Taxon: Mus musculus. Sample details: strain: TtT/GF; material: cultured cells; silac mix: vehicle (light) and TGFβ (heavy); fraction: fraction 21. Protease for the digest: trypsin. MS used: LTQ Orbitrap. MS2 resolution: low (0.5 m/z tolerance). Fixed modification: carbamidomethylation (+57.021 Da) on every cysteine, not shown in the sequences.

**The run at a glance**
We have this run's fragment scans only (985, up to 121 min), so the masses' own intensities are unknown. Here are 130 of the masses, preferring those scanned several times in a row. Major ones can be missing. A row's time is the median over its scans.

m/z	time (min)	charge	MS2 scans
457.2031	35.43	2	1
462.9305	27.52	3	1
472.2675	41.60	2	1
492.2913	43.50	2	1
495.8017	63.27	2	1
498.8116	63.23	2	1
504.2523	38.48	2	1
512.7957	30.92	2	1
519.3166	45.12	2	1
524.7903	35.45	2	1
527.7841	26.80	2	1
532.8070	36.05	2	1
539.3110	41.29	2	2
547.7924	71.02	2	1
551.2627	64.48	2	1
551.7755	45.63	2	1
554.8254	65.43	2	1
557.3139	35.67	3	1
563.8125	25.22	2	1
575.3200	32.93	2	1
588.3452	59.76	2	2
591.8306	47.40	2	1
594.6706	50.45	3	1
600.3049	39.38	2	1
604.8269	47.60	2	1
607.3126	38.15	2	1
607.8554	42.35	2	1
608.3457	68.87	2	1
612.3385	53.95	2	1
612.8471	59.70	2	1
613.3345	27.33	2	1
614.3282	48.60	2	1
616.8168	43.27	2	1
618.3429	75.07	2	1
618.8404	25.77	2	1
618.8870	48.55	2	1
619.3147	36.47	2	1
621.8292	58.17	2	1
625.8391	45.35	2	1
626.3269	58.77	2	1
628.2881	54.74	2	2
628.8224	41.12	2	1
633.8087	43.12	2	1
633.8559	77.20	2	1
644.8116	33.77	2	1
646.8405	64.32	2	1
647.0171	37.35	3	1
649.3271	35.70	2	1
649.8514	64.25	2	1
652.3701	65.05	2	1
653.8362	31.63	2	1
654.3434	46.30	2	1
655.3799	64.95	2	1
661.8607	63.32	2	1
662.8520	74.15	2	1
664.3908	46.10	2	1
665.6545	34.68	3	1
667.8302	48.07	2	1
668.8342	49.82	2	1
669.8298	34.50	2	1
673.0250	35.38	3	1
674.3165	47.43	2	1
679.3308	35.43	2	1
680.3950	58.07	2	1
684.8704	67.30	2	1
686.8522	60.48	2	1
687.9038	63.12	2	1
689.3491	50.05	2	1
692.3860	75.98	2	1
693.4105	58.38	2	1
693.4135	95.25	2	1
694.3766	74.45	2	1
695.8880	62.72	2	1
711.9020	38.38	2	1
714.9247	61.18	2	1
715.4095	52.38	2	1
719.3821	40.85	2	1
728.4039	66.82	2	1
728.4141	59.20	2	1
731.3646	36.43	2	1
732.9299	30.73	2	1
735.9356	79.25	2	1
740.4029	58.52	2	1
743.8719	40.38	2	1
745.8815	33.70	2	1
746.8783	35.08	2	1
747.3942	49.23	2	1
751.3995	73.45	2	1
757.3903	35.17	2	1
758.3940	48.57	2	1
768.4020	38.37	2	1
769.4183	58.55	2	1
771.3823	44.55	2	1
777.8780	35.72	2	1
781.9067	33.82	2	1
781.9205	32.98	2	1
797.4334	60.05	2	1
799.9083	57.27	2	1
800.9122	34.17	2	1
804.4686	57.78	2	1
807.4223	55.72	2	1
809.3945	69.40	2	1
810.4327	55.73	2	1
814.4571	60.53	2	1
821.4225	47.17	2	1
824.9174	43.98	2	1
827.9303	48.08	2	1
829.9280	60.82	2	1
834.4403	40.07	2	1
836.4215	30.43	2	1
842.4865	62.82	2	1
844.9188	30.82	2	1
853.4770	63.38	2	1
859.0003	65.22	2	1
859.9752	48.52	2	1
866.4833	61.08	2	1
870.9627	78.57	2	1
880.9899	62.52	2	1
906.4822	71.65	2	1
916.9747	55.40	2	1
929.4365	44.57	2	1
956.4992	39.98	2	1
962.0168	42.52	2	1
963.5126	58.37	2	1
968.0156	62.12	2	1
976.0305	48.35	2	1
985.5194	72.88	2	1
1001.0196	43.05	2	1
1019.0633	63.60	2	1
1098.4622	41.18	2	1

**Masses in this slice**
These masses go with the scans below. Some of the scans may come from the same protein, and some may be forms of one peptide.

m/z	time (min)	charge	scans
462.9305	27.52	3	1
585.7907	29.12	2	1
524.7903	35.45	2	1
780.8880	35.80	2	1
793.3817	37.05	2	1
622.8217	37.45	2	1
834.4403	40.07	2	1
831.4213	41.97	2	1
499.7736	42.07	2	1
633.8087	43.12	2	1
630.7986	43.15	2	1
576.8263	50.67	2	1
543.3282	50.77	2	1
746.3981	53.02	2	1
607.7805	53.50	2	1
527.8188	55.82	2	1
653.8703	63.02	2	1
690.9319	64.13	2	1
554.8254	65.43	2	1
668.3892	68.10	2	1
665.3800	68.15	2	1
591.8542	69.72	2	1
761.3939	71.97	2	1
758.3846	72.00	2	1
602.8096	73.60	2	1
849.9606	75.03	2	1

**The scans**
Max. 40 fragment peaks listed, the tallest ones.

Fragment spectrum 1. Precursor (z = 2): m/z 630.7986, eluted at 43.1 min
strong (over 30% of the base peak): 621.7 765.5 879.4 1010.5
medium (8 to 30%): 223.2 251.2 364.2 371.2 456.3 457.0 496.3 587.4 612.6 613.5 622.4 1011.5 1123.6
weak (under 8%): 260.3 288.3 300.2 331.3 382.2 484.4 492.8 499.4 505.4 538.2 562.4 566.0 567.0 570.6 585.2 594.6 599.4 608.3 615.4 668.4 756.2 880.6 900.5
Candidate: HLMNPYGSWR 0.99
Fragment matches: 505.4 = y4, 668.4 = y5, 765.5 = y6, 879.4 = y7, 1010.5 = y8, 1123.6 = y9, 562.4 = y9 2+, 251.2 = b2, 382.2 = b3, 496.3 = b4, 900.5 = b8, 364.2 = b3-H2O, 223.2 = a2, 621.7 = prec-H2O 2+, 1011.5 = y8 M+1

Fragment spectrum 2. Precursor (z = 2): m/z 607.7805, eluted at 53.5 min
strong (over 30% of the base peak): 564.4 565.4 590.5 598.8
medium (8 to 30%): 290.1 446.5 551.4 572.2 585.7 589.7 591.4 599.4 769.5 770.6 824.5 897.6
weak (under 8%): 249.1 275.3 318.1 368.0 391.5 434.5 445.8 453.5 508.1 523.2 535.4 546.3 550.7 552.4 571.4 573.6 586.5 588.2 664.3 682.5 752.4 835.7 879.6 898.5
Candidate: MWQSMCPLR[Label:13C(6)] 0.99
Fragment matches: 391.5 = y3, 551.4 = y4, 682.5 = y5, 769.5 = y6, 897.6 = y7, 318.1 = b2, 446.5 = b3, 664.3 = b5, 824.5 = b6, 879.6 = y7-H2O, 290.1 = a2, 598.8 = prec-H2O 2+, 552.4 = y4 M+1, 898.5 = y7 M+1

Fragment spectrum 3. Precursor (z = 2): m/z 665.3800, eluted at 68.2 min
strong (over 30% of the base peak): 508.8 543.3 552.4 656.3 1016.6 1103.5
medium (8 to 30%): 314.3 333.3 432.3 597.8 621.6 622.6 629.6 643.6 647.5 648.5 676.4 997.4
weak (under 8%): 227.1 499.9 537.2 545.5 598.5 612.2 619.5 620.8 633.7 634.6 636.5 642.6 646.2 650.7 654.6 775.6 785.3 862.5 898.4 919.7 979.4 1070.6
Candidate: LLSPGSVMLVSAR 0.99
Fragment matches: 333.3 = y3, 432.3 = y4, 545.5 = y5, 676.4 = y6, 775.6 = y7, 862.5 = y8, 919.7 = y9, 1016.6 = y10, 508.8 = y10 2+, 1103.5 = y11, 552.4 = y11 2+, 227.1 = b2, 314.3 = b3, 654.6 = b7, 785.3 = b8, 898.4 = b9, 543.3 = y11-H2O 2+, 537.2 = b6-H2O, 636.5 = b7-H2O, 656.3 = prec-H2O 2+

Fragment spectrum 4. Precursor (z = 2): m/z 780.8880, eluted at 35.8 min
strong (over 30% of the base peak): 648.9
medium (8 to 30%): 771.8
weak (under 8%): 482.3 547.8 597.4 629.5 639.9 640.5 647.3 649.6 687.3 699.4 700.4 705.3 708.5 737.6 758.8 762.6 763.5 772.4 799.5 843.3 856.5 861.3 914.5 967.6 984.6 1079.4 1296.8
Candidate: YTPSQQGVAFNSGAK[Label:13C(6)] 0.99
Fragment matches: 482.3 = y5, 629.5 = y6, 700.4 = y7, 856.5 = y9, 984.6 = y10, 1296.8 = y13, 648.9 = y13 2+, 861.3 = b8, 639.9 = y13-H2O 2+, 914.5 = b9-H2O, 771.8 = prec-H2O 2+

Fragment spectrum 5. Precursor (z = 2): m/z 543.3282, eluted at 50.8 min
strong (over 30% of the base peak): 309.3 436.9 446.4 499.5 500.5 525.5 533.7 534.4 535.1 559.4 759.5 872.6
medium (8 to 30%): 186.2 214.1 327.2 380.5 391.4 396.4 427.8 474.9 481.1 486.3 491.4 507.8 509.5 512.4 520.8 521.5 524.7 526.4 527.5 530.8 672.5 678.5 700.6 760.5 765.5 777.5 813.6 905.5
Candidate: NVLSLLHQR[Label:13C(6)] 0.99
Fragment matches: 309.3 = y2, 446.4 = y3, 559.4 = y4, 672.5 = y5, 759.5 = y6, 872.6 = y7, 436.9 = y7 2+, 486.3 = y8 2+, 214.1 = b2, 327.2 = b3, 777.5 = b7, 905.5 = b8, 396.4 = b4-H2O, 186.2 = a2, 380.5 = y6 2+ or b7-H2O 2+, 534.4 = prec-H2O 2+

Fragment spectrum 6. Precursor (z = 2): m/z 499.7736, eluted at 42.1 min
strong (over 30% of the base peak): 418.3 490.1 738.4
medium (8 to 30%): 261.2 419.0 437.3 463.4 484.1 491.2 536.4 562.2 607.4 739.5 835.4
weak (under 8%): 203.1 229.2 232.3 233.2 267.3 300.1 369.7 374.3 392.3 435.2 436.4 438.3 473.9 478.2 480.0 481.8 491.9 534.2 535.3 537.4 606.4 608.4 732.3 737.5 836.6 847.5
Candidate: YPMAVGLNK[Label:13C(6)] 0.99
Fragment matches: 267.3 = y2, 437.3 = y4, 536.4 = y5, 607.4 = y6, 738.4 = y7, 369.7 = y7 2+, 835.4 = y8, 418.3 = y8 2+, 261.2 = b2, 392.3 = b3, 463.4 = b4, 562.2 = b5, 732.3 = b7, 374.3 = b3-H2O, 233.2 = a2, 435.2 = a4, 438.3 = y4 M+1, 537.4 = y5 M+1, 608.4 = y6 M+1, 739.5 = y7 M+1, 836.6 = y8 M+1

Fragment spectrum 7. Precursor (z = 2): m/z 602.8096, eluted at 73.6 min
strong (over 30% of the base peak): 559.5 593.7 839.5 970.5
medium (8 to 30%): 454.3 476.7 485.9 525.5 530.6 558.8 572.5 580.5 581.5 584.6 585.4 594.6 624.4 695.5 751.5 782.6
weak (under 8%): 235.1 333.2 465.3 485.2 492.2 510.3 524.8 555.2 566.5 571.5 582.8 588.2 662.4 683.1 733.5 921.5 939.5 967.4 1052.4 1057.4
Candidate: FSMGSAVAGMLK[Label:13C(6)] 0.99
Fragment matches: 454.3 = y4, 525.5 = y5, 624.4 = y6, 695.5 = y7, 782.6 = y8, 839.5 = y9, 970.5 = y10, 485.9 = y10 2+, 235.1 = b2, 510.3 = b5, 751.5 = b8, 939.5 = b10, 1052.4 = b11, 492.2 = b5-H2O, 662.4 = b7-H2O, 733.5 = b8-H2O, 921.5 = b10-H2O, 593.7 = prec-H2O 2+

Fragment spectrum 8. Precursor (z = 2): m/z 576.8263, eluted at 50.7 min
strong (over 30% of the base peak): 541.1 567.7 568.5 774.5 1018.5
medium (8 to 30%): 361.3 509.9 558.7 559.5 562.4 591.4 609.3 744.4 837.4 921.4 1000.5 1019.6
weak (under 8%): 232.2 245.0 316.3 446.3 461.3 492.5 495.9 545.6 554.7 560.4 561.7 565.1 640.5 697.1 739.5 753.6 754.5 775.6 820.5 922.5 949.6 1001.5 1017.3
Candidate: K[Label:13C(6)]PFPDFVYK[Label:13C(6)] 0.99
Fragment matches: 316.3 = y2, 562.4 = y4, 774.5 = y6, 921.4 = y7, 461.3 = y7 2+, 1018.5 = y8, 509.9 = y8 2+, 232.2 = b2, 591.4 = b5, 837.4 = b7, 1000.5 = b8, 361.3 = b3-H2O, 820.5 = b7-NH3, 567.7 = prec-H2O 2+, 775.6 = y6 M+1, 922.5 = y7 M+1, 1019.6 = y8 M+1

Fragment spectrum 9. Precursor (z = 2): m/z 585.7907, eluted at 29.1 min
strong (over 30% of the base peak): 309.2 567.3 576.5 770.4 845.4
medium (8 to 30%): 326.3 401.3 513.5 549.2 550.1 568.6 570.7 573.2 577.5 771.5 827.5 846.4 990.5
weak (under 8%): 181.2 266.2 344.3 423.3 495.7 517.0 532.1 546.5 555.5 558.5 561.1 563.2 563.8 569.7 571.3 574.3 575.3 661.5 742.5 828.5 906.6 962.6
Candidate: YR[Label:13C(6)]PSMEGYR[Label:13C(6)] 0.99
Fragment matches: 181.2 = y1, 344.3 = y2, 401.3 = y3, 661.5 = y5, 845.4 = y7, 326.3 = b2, 423.3 = b3, 770.4 = b6, 827.5 = b7, 990.5 = b8, 309.2 = b2-NH3, 742.5 = a6, 576.5 = prec-H2O 2+, 771.5 = b6 M+1, 828.5 = b7 M+1, 846.4 = y7 M+1

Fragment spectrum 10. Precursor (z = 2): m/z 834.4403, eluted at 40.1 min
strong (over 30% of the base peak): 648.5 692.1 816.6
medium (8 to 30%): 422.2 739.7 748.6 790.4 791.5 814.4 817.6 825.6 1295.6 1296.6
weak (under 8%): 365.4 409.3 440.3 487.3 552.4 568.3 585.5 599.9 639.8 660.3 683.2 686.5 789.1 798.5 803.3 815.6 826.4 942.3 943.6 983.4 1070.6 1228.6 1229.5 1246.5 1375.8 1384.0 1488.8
Candidate: TALSPQQQQTYGAIR[Label:13C(6)] 0.99
Fragment matches: 365.4 = y3, 422.2 = y4, 585.5 = y5, 686.5 = y6, 814.4 = y7, 942.3 = y8, 1070.6 = y9, 599.9 = y10 2+, 1295.6 = y11, 648.5 = y11 2+, 692.1 = y12 2+, 748.6 = y13 2+, 1246.5 = b11, 568.3 = y5-NH3, 1228.6 = b11-H2O, 1229.5 = b11-NH3, 825.6 = prec-H2O 2+, 1296.6 = y11 M+1

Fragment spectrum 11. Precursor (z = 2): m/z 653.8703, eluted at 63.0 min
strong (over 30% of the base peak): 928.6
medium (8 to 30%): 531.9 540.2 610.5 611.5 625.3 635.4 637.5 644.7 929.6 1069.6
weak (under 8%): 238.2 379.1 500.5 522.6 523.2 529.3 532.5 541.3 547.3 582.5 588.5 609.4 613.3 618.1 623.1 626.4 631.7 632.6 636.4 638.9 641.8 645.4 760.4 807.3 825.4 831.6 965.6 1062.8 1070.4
Candidate: MLK[Label:13C(6)]PAFIFDGR[Label:13C(6)] 0.99
Fragment matches: 238.2 = y2, 500.5 = y4, 613.3 = y5, 760.4 = y6, 928.6 = y8, 1062.8 = y9, 531.9 = y9 2+, 547.3 = b5, 807.3 = b7, 1069.6 = b9, 529.3 = b5-H2O, 644.7 = prec-H2O 2+, 929.6 = y8 M+1

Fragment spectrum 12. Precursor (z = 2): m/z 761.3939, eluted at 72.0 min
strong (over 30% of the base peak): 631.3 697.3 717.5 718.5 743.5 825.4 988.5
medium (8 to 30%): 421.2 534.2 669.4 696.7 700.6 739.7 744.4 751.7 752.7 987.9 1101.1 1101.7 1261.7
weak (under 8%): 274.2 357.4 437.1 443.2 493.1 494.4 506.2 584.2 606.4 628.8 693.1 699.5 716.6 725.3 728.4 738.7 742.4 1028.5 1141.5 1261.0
Candidate: FICIYPAYLNNK[Label:13C(6)] 0.99
Fragment matches: 494.4 = y4, 728.4 = y6, 825.4 = y7, 988.5 = y8, 1101.7 = y9, 1261.7 = y10, 631.3 = y10 2+, 421.2 = b3, 534.2 = b4, 697.3 = b5, 1028.5 = b8, 1141.5 = b9, 506.2 = a4, 669.4 = a5, 752.7 = prec-H2O 2+

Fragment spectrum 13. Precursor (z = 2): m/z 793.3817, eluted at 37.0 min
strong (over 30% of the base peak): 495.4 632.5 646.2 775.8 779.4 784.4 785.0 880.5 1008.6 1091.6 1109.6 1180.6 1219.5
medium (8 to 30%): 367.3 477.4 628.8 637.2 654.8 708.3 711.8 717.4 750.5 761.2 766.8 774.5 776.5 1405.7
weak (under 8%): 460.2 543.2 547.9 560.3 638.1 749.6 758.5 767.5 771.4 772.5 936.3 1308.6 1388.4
Candidate: YNQATQTFHQWR[Label:13C(6)] 0.99
Fragment matches: 367.3 = y2, 495.4 = y3, 632.5 = y4, 779.4 = y5, 880.5 = y6, 1008.6 = y7, 1109.6 = y8, 1180.6 = y9, 1308.6 = y10, 654.8 = y10 2+, 711.8 = y11 2+, 1091.6 = b9, 1219.5 = b10, 1405.7 = b11, 460.2 = b4-NH3, 560.3 = b5-H2O, 477.4 = b4 or y3-H2O, 784.4 = prec-H2O 2+

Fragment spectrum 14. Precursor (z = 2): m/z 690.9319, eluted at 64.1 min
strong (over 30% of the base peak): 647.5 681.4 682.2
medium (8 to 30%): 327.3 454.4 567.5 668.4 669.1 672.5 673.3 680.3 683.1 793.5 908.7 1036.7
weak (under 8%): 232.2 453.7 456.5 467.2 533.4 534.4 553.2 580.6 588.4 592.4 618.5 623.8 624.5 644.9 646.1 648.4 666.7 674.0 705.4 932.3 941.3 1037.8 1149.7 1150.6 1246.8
Candidate: K[Label:13C(6)]PIQDLLLSSVR[Label:13C(6)] 0.99
Fragment matches: 454.4 = y4, 567.5 = y5, 680.3 = y6, 793.5 = y7, 908.7 = y8, 1036.7 = y9, 1149.7 = y10, 1246.8 = y11, 232.2 = b2, 588.4 = b5, 327.3 = b3-H2O, 456.5 = b4-NH3, 682.2 = prec-H2O 2+, 1037.8 = y9 M+1, 1150.6 = y10 M+1

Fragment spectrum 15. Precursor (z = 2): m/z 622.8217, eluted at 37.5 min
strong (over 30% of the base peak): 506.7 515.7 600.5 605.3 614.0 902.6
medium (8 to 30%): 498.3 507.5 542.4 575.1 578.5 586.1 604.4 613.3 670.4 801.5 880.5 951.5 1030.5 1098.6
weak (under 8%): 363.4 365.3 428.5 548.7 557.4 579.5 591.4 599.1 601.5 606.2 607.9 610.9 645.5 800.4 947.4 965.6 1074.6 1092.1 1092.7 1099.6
Candidate: TLQTMQNFQK[Label:13C(6)] 0.99
Fragment matches: 428.5 = y3, 542.4 = y4, 670.4 = y5, 801.5 = y6, 902.6 = y7, 1030.5 = y8, 515.7 = y8 2+, 1092.7 = b9, 557.4 = b5-H2O, 800.4 = b7-NH3, 947.4 = b8-NH3, 1074.6 = b9-H2O, 614.0 = prec-H2O 2+

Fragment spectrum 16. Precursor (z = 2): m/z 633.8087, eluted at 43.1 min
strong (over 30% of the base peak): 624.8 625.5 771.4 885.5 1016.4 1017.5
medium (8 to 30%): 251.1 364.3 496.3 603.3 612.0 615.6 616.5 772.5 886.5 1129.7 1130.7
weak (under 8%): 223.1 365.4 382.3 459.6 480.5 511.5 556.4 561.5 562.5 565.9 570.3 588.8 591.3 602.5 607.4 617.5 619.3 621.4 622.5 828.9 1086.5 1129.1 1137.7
Compared with scan 1, the neutral mass is about 6.02 Da heavier. The peaks in common include scan 1's b2, b3 and b4. Moved by the same mass: scan 1's y6 to 771.4, y7 to 885.5, y8 to 1016.4, y9 to 1129.7.
Candidate: HLMNPYGSWR[Label:13C(6)] 0.99
Fragment matches: 771.4 = y6, 885.5 = y7, 1016.4 = y8, 1129.7 = y9, 251.1 = b2, 382.3 = b3, 496.3 = b4, 1086.5 = b9, 556.4 = y9-H2O 2+, 364.3 = b3-H2O, 223.1 = a2, 624.8 = prec-H2O 2+, 365.4 = b3-H2O M+1, 772.5 = y6 M+1, 886.5 = y7 M+1, 1017.5 = y8 M+1, 1130.7 = y9 M+1

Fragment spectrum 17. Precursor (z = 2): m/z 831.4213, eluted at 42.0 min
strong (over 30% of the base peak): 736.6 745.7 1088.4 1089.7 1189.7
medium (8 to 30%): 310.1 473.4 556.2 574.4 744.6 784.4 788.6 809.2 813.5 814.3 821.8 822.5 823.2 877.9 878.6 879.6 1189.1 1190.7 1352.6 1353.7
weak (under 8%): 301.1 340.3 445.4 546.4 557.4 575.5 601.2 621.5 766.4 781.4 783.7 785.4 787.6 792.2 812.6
Candidate: TAHYTPLPCGSNPLK[Label:13C(6)] 0.99
Fragment matches: 621.5 = y6, 781.4 = y7, 878.6 = y8, 1088.4 = y10, 1189.7 = y11, 1352.6 = y12, 745.7 = y13 2+, 310.1 = b3, 473.4 = b4, 574.4 = b5, 784.4 = b7, 736.6 = y13-H2O 2+, 556.2 = b5-H2O, 766.4 = b7-H2O, 445.4 = a4, 822.5 = prec-H2O 2+, 575.5 = b5 M+1, 785.4 = b7 M+1, 879.6 = y8 M+1, 1190.7 = y11 M+1, 1353.7 = y12 M+1

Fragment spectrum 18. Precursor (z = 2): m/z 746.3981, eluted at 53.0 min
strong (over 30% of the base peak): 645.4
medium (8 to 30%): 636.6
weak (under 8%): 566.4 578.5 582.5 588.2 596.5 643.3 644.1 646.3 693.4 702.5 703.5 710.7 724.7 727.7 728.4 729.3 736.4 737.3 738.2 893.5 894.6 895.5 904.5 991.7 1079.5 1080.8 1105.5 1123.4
Candidate: AMPSNSPVAALAATGK[Label:13C(6)] 0.90
Fragment matches: 904.5 = y10, 645.4 = y14 2+, 636.6 = y14-H2O 2+, 737.3 = prec-H2O 2+

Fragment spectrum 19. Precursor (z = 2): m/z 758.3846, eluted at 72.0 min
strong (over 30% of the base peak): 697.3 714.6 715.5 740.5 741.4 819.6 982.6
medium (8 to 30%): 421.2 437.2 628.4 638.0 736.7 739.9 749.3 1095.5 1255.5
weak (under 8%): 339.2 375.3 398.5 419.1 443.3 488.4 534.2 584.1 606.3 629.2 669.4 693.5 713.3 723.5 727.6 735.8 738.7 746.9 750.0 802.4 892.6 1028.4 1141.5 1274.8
Against scan 12, this peptide measures about 6.02 Da lighter. Shared peaks include scan 12's b3, b4, b5, b8 and b9. Shifted by that mass, divided by the ion's charge: that scan's y4 to 488.4, y7 to 819.6, y8 to 982.6, y9 to 1095.5, y10 2+ to 628.4.
Candidate: FICIYPAYLNNK 0.99
Fragment matches: 375.3 = y3, 488.4 = y4, 819.6 = y7, 982.6 = y8, 1095.5 = y9, 628.4 = y10 2+, 421.2 = b3, 534.2 = b4, 697.3 = b5, 1028.4 = b8, 1141.5 = b9, 802.4 = y7-NH3, 669.4 = a5, 1255.5 = y10 or b10, 749.3 = prec-H2O 2+

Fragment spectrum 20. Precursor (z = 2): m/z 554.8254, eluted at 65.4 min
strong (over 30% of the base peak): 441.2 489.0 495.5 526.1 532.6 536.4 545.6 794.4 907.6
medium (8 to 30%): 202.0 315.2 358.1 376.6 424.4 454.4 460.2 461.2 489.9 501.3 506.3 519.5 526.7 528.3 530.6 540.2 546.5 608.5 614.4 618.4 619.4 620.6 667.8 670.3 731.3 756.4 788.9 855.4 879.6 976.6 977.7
Candidate: SNIWLAAVTK[Label:13C(6)] 0.99
Fragment matches: 424.4 = y4, 495.5 = y5, 608.5 = y6, 794.4 = y7, 907.6 = y8, 454.4 = y8 2+, 202.0 = b2, 315.2 = b3, 501.3 = b4, 614.4 = b5, 756.4 = b7, 855.4 = b8, 545.6 = prec-H2O 2+

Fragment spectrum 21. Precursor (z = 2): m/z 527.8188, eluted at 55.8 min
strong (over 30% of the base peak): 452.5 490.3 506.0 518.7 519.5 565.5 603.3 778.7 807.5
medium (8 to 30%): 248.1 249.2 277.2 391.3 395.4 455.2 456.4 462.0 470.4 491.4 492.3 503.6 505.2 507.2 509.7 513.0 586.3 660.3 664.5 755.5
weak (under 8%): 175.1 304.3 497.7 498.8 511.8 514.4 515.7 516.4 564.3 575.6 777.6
Candidate: IYNVIGTIR[Label:13C(6)] 0.99
Fragment matches: 395.4 = y3, 452.5 = y4, 565.5 = y5, 664.5 = y6, 778.7 = y7, 277.2 = b2, 391.3 = b3, 490.3 = b4, 603.3 = b5, 660.3 = b6, 586.3 = b5-NH3, 518.7 = prec-H2O 2+, 491.4 = b4 M+1

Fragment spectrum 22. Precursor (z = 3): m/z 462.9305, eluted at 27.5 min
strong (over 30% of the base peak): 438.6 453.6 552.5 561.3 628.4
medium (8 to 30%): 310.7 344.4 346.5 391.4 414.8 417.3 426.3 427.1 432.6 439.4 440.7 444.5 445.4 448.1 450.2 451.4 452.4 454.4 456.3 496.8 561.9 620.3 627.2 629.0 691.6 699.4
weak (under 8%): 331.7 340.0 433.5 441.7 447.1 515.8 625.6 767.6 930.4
Candidate: MK[Label:13C(6)]ETAEAYLGK[Label:13C(6)]K[Label:13C(6)] 0.99
Fragment matches: 344.4 = y3, 620.3 = y5, 310.7 = y5 2+, 691.6 = y6, 346.5 = y6 2+, 496.8 = y9 2+, 331.7 = y9 3+, 561.3 = y10 2+, 628.4 = y11 2+, 767.6 = b7, 930.4 = b8, 552.5 = y10-H2O 2+

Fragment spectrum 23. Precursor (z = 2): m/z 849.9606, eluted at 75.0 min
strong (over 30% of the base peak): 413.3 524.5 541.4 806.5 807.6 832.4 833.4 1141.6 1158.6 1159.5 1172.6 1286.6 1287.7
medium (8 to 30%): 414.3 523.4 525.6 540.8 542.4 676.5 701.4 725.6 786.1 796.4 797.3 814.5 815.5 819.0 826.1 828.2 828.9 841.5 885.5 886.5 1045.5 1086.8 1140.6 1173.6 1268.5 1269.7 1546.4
Candidate: TVVNISSLCALQPYK[Label:13C(6)] 0.99
Fragment matches: 413.3 = y3, 541.4 = y4, 725.6 = y6, 885.5 = y7, 1172.6 = y10, 701.4 = b7, 814.5 = b8, 1045.5 = b10, 1158.6 = b11, 1286.6 = b12, 523.4 = y4-H2O, 796.4 = b8-H2O, 797.3 = b8-NH3, 1140.6 = b11-H2O, 1141.6 = b11-NH3, 1269.7 = b12-NH3, 1268.5 = b12-H2O or y11-NH3, 542.4 = y4 M+1, 886.5 = y7 M+1, 1159.5 = b11 M+1, 1173.6 = y10 M+1, 1287.7 = b12 M+1

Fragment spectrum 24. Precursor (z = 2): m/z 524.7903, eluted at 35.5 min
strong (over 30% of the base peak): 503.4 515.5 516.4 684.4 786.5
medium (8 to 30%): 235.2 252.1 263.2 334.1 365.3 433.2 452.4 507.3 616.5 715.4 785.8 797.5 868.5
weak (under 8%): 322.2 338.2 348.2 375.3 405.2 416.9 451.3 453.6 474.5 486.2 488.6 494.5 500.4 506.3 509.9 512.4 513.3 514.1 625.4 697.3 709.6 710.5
Candidate: VYAVYNSVK[Label:13C(6)] 0.99
Fragment matches: 252.1 = y2, 616.5 = y5, 715.4 = y6, 786.5 = y7, 263.2 = b2, 334.1 = b3, 433.2 = b4, 797.5 = b7, 322.2 = y3-NH3, 697.3 = y6-H2O, 405.2 = a4, 868.5 = a8, 235.2 = a2 or y2-NH3, 515.5 = prec-H2O 2+

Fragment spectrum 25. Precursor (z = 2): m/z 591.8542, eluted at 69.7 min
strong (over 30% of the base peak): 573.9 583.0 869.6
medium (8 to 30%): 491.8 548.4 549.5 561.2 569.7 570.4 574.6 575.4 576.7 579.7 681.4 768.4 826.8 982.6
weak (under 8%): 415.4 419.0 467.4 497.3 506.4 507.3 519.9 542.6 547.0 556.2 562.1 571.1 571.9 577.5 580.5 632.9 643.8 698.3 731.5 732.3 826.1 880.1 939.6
Candidate: SLLTSTINSIK[Label:13C(6)] 0.99
Fragment matches: 467.4 = y4, 681.4 = y6, 768.4 = y7, 869.6 = y8, 982.6 = y9, 491.8 = y9 2+, 548.4 = y10 2+, 415.4 = b4, 698.3 = b7-H2O, 583.0 = prec-H2O 2+

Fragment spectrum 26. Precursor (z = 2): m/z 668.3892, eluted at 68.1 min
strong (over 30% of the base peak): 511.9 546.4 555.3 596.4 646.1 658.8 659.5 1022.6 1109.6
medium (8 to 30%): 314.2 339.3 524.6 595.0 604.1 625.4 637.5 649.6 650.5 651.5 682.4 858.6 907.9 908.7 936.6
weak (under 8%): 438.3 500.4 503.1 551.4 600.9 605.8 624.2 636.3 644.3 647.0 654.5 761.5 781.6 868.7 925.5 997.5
Against scan 3, this peptide measures about 6.02 Da heavier. Recurring here: that scan's b3 and b7. Moved by the same mass: scan 3's y3 to 339.3, y4 to 438.3, y5 to 551.4, y6 to 682.4, y7 to 781.6.
Candidate: LLSPGSVMLVSAR[Label:13C(6)] 0.99
Fragment matches: 339.3 = y3, 438.3 = y4, 551.4 = y5, 682.4 = y6, 781.6 = y7, 925.5 = y9, 1022.6 = y10, 511.9 = y10 2+, 1109.6 = y11, 314.2 = b3, 555.3 = b6, 654.5 = b7, 997.5 = b10, 546.4 = y11-H2O 2+, 636.3 = b7-H2O, 659.5 = prec-H2O 2+

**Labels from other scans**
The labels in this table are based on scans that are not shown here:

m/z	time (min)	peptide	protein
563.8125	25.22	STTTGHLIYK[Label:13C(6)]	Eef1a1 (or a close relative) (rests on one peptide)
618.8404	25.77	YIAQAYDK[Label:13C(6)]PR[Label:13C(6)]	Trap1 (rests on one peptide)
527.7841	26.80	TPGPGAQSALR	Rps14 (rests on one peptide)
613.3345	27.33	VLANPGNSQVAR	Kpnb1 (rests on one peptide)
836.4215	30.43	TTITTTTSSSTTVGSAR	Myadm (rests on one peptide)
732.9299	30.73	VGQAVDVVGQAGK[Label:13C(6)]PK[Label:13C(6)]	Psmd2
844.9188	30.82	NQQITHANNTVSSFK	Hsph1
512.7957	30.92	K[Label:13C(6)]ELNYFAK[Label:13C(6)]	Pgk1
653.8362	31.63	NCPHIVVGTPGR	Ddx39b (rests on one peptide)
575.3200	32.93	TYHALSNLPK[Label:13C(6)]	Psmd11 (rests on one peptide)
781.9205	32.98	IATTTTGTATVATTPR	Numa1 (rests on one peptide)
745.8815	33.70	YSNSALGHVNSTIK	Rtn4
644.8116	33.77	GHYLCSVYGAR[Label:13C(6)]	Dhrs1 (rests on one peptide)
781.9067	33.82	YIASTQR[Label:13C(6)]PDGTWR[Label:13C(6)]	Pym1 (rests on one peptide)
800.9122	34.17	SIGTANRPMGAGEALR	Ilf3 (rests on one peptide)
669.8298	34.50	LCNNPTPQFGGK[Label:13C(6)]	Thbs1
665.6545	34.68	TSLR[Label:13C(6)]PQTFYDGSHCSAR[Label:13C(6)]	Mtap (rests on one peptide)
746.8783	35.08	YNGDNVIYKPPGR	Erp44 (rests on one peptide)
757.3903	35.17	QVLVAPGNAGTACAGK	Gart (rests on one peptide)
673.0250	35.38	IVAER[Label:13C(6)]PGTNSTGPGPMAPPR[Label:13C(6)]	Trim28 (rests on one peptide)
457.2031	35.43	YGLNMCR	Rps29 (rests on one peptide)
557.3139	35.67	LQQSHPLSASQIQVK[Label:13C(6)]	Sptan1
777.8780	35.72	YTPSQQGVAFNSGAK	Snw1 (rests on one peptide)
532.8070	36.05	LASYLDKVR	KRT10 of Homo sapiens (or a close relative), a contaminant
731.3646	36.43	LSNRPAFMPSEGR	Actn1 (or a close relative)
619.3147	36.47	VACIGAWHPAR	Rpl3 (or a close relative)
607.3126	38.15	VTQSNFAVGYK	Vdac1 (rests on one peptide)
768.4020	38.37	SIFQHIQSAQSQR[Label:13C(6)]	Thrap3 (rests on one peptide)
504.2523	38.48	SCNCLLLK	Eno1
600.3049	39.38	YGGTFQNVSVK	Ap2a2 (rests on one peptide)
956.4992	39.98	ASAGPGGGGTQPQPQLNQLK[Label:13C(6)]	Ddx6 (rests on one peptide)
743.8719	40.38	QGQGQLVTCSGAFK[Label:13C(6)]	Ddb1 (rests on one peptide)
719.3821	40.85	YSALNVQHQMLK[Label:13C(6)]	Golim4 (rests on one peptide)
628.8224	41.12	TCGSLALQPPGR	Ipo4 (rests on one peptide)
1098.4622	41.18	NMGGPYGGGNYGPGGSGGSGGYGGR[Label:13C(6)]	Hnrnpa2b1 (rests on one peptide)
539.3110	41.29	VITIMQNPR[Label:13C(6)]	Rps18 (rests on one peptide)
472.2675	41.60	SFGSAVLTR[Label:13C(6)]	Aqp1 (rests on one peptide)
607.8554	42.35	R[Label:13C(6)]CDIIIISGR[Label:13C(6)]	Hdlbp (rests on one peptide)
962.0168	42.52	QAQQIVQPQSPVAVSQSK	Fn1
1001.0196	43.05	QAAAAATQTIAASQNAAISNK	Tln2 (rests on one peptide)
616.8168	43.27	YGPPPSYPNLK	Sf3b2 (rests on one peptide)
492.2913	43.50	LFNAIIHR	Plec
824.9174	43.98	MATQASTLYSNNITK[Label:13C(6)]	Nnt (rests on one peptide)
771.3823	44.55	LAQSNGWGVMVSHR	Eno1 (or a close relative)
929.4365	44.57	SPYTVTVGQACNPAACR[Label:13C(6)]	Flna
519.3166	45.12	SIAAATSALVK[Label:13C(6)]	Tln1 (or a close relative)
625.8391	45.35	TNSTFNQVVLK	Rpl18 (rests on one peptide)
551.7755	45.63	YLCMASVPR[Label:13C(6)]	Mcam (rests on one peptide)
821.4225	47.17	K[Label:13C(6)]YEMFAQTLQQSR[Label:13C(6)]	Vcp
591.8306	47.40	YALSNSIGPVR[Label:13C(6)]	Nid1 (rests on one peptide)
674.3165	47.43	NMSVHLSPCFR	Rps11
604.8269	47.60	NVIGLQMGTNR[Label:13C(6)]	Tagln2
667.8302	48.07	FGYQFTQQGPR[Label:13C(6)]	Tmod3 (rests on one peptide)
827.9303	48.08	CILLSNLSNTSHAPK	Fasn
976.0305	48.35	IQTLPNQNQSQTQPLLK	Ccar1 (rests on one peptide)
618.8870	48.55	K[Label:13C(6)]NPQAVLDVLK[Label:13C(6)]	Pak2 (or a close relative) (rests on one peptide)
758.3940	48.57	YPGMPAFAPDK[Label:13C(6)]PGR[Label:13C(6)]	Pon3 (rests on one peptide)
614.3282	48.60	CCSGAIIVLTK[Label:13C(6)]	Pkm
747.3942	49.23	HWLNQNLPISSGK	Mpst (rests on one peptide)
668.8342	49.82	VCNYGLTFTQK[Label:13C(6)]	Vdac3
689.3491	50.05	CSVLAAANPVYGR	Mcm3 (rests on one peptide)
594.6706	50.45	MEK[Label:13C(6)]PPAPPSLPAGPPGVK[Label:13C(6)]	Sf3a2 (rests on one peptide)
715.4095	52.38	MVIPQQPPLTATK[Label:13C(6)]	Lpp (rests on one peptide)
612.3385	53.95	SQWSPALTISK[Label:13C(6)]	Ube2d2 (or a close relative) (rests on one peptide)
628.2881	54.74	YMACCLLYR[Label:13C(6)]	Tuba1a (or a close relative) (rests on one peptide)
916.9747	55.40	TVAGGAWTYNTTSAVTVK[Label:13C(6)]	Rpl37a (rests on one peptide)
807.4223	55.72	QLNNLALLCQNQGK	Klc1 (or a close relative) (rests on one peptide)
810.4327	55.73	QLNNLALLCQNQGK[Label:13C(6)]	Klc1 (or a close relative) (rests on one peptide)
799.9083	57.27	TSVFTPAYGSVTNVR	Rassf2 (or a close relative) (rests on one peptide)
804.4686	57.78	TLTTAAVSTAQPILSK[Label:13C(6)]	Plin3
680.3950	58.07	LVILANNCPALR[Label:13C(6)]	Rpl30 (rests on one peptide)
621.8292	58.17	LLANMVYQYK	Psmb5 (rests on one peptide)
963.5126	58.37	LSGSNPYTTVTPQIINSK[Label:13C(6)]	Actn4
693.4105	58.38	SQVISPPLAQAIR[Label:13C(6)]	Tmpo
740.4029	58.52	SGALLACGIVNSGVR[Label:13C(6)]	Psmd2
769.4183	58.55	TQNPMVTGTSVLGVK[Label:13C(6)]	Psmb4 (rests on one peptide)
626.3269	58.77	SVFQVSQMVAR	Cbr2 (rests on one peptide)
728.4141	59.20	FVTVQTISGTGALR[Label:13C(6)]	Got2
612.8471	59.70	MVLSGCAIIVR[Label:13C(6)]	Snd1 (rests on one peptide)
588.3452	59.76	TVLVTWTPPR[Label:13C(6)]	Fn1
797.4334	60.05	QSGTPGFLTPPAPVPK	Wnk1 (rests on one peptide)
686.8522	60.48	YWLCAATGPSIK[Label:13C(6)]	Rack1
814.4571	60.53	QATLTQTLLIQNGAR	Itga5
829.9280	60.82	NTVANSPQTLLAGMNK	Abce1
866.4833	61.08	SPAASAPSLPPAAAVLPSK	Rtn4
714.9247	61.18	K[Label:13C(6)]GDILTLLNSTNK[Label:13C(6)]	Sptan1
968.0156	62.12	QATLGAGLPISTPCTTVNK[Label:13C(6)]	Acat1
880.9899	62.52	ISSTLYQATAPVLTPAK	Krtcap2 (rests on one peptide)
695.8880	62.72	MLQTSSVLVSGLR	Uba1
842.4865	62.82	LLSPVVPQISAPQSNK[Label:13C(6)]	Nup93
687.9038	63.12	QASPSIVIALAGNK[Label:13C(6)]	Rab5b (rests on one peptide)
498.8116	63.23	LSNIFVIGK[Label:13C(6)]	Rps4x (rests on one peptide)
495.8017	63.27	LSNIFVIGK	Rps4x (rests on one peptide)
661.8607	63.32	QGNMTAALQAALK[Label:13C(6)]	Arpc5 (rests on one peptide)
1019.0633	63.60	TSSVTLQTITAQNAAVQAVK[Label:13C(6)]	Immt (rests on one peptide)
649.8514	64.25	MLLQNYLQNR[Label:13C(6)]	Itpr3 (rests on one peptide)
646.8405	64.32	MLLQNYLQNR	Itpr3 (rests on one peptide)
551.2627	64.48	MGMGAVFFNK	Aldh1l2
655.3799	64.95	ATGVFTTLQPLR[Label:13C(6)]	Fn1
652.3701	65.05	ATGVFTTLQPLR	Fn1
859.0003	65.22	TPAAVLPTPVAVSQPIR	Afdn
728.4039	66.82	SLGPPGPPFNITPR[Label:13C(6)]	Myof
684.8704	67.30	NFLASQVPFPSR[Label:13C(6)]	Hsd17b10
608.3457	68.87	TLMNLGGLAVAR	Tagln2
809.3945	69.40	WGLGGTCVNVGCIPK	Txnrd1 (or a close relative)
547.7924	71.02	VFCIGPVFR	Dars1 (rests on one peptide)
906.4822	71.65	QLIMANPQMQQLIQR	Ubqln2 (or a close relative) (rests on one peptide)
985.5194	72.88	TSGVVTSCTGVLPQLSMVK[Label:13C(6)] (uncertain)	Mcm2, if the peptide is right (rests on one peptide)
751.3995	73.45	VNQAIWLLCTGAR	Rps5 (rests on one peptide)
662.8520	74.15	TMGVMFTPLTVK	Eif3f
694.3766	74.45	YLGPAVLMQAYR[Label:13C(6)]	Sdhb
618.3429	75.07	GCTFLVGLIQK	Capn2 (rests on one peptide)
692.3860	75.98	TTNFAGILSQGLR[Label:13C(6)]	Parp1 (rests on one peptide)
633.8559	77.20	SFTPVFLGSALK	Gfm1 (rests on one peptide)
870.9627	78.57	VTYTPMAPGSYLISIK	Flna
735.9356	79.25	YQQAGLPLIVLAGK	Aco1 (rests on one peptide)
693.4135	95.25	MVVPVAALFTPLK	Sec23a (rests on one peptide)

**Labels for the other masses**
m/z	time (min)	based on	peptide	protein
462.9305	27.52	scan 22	MK[Label:13C(6)]ETAEAYLGK[Label:13C(6)]K[Label:13C(6)]	Hspa5
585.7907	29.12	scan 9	YR[Label:13C(6)]PSMEGYR[Label:13C(6)]	Ctnnd1
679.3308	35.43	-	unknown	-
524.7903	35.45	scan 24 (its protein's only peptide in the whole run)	VYAVYNSVK[Label:13C(6)]	Fndc3b (rests on one peptide)
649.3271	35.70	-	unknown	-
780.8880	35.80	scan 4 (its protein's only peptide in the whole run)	YTPSQQGVAFNSGAK[Label:13C(6)]	Snw1 (rests on one peptide)
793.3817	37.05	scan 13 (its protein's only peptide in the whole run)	YNQATQTFHQWR[Label:13C(6)]	Enah (rests on one peptide)
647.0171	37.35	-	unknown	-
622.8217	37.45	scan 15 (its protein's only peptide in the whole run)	TLQTMQNFQK[Label:13C(6)]	Chmp2b (rests on one peptide)
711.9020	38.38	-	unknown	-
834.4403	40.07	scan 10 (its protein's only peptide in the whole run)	TALSPQQQQTYGAIR[Label:13C(6)]	Tmem63a (rests on one peptide)
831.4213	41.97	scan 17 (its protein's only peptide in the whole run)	TAHYTPLPCGSNPLK[Label:13C(6)]	Dkc1 (rests on one peptide)
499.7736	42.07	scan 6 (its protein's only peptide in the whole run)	YPMAVGLNK[Label:13C(6)]	Rpl36 (rests on one peptide)
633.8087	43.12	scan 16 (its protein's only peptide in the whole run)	HLMNPYGSWR[Label:13C(6)]	Mrpl45 (rests on one peptide)
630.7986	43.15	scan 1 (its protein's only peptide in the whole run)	HLMNPYGSWR	Mrpl45 (rests on one peptide)
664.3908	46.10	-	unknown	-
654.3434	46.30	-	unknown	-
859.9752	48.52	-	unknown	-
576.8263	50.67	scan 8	K[Label:13C(6)]PFPDFVYK[Label:13C(6)]	Dpysl2
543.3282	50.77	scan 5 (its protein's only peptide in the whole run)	NVLSLLHQR[Label:13C(6)]	Slc25a17 (rests on one peptide)
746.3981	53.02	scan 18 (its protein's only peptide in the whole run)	AMPSNSPVAALAATGK[Label:13C(6)]	Vapb (rests on one peptide)
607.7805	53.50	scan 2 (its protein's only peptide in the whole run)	MWQSMCPLR[Label:13C(6)]	Snrnp200 (rests on one peptide)
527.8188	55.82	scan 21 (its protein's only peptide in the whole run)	IYNVIGTIR[Label:13C(6)]	Naalad2 (rests on one peptide)
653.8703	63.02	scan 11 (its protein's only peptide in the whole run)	MLK[Label:13C(6)]PAFIFDGR[Label:13C(6)]	Ugdh (rests on one peptide)
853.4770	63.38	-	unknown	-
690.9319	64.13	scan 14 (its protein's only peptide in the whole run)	K[Label:13C(6)]PIQDLLLSSVR[Label:13C(6)]	Pdcl3 (rests on one peptide)
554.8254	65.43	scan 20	SNIWLAAVTK[Label:13C(6)]	Ap2m1
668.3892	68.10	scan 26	LLSPGSVMLVSAR[Label:13C(6)]	Spr
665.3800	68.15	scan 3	LLSPGSVMLVSAR	Spr
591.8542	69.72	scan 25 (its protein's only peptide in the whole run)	SLLTSTINSIK[Label:13C(6)]	Myo5a (rests on one peptide)
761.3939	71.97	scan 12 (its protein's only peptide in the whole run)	FICIYPAYLNNK[Label:13C(6)]	Srp19 (rests on one peptide)
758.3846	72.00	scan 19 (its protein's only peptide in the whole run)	FICIYPAYLNNK	Srp19 (rests on one peptide)
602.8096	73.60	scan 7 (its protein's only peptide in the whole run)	FSMGSAVAGMLK[Label:13C(6)]	Acad9 (rests on one peptide)
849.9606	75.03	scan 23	TVVNISSLCALQPYK[Label:13C(6)]	Spr

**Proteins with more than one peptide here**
- Scans 3, 23 and 26: 2 peptides of Sepiapterin reductase (Spr, Q64105). These scans cover residues 31-43 and 152-166 of its 261 residues.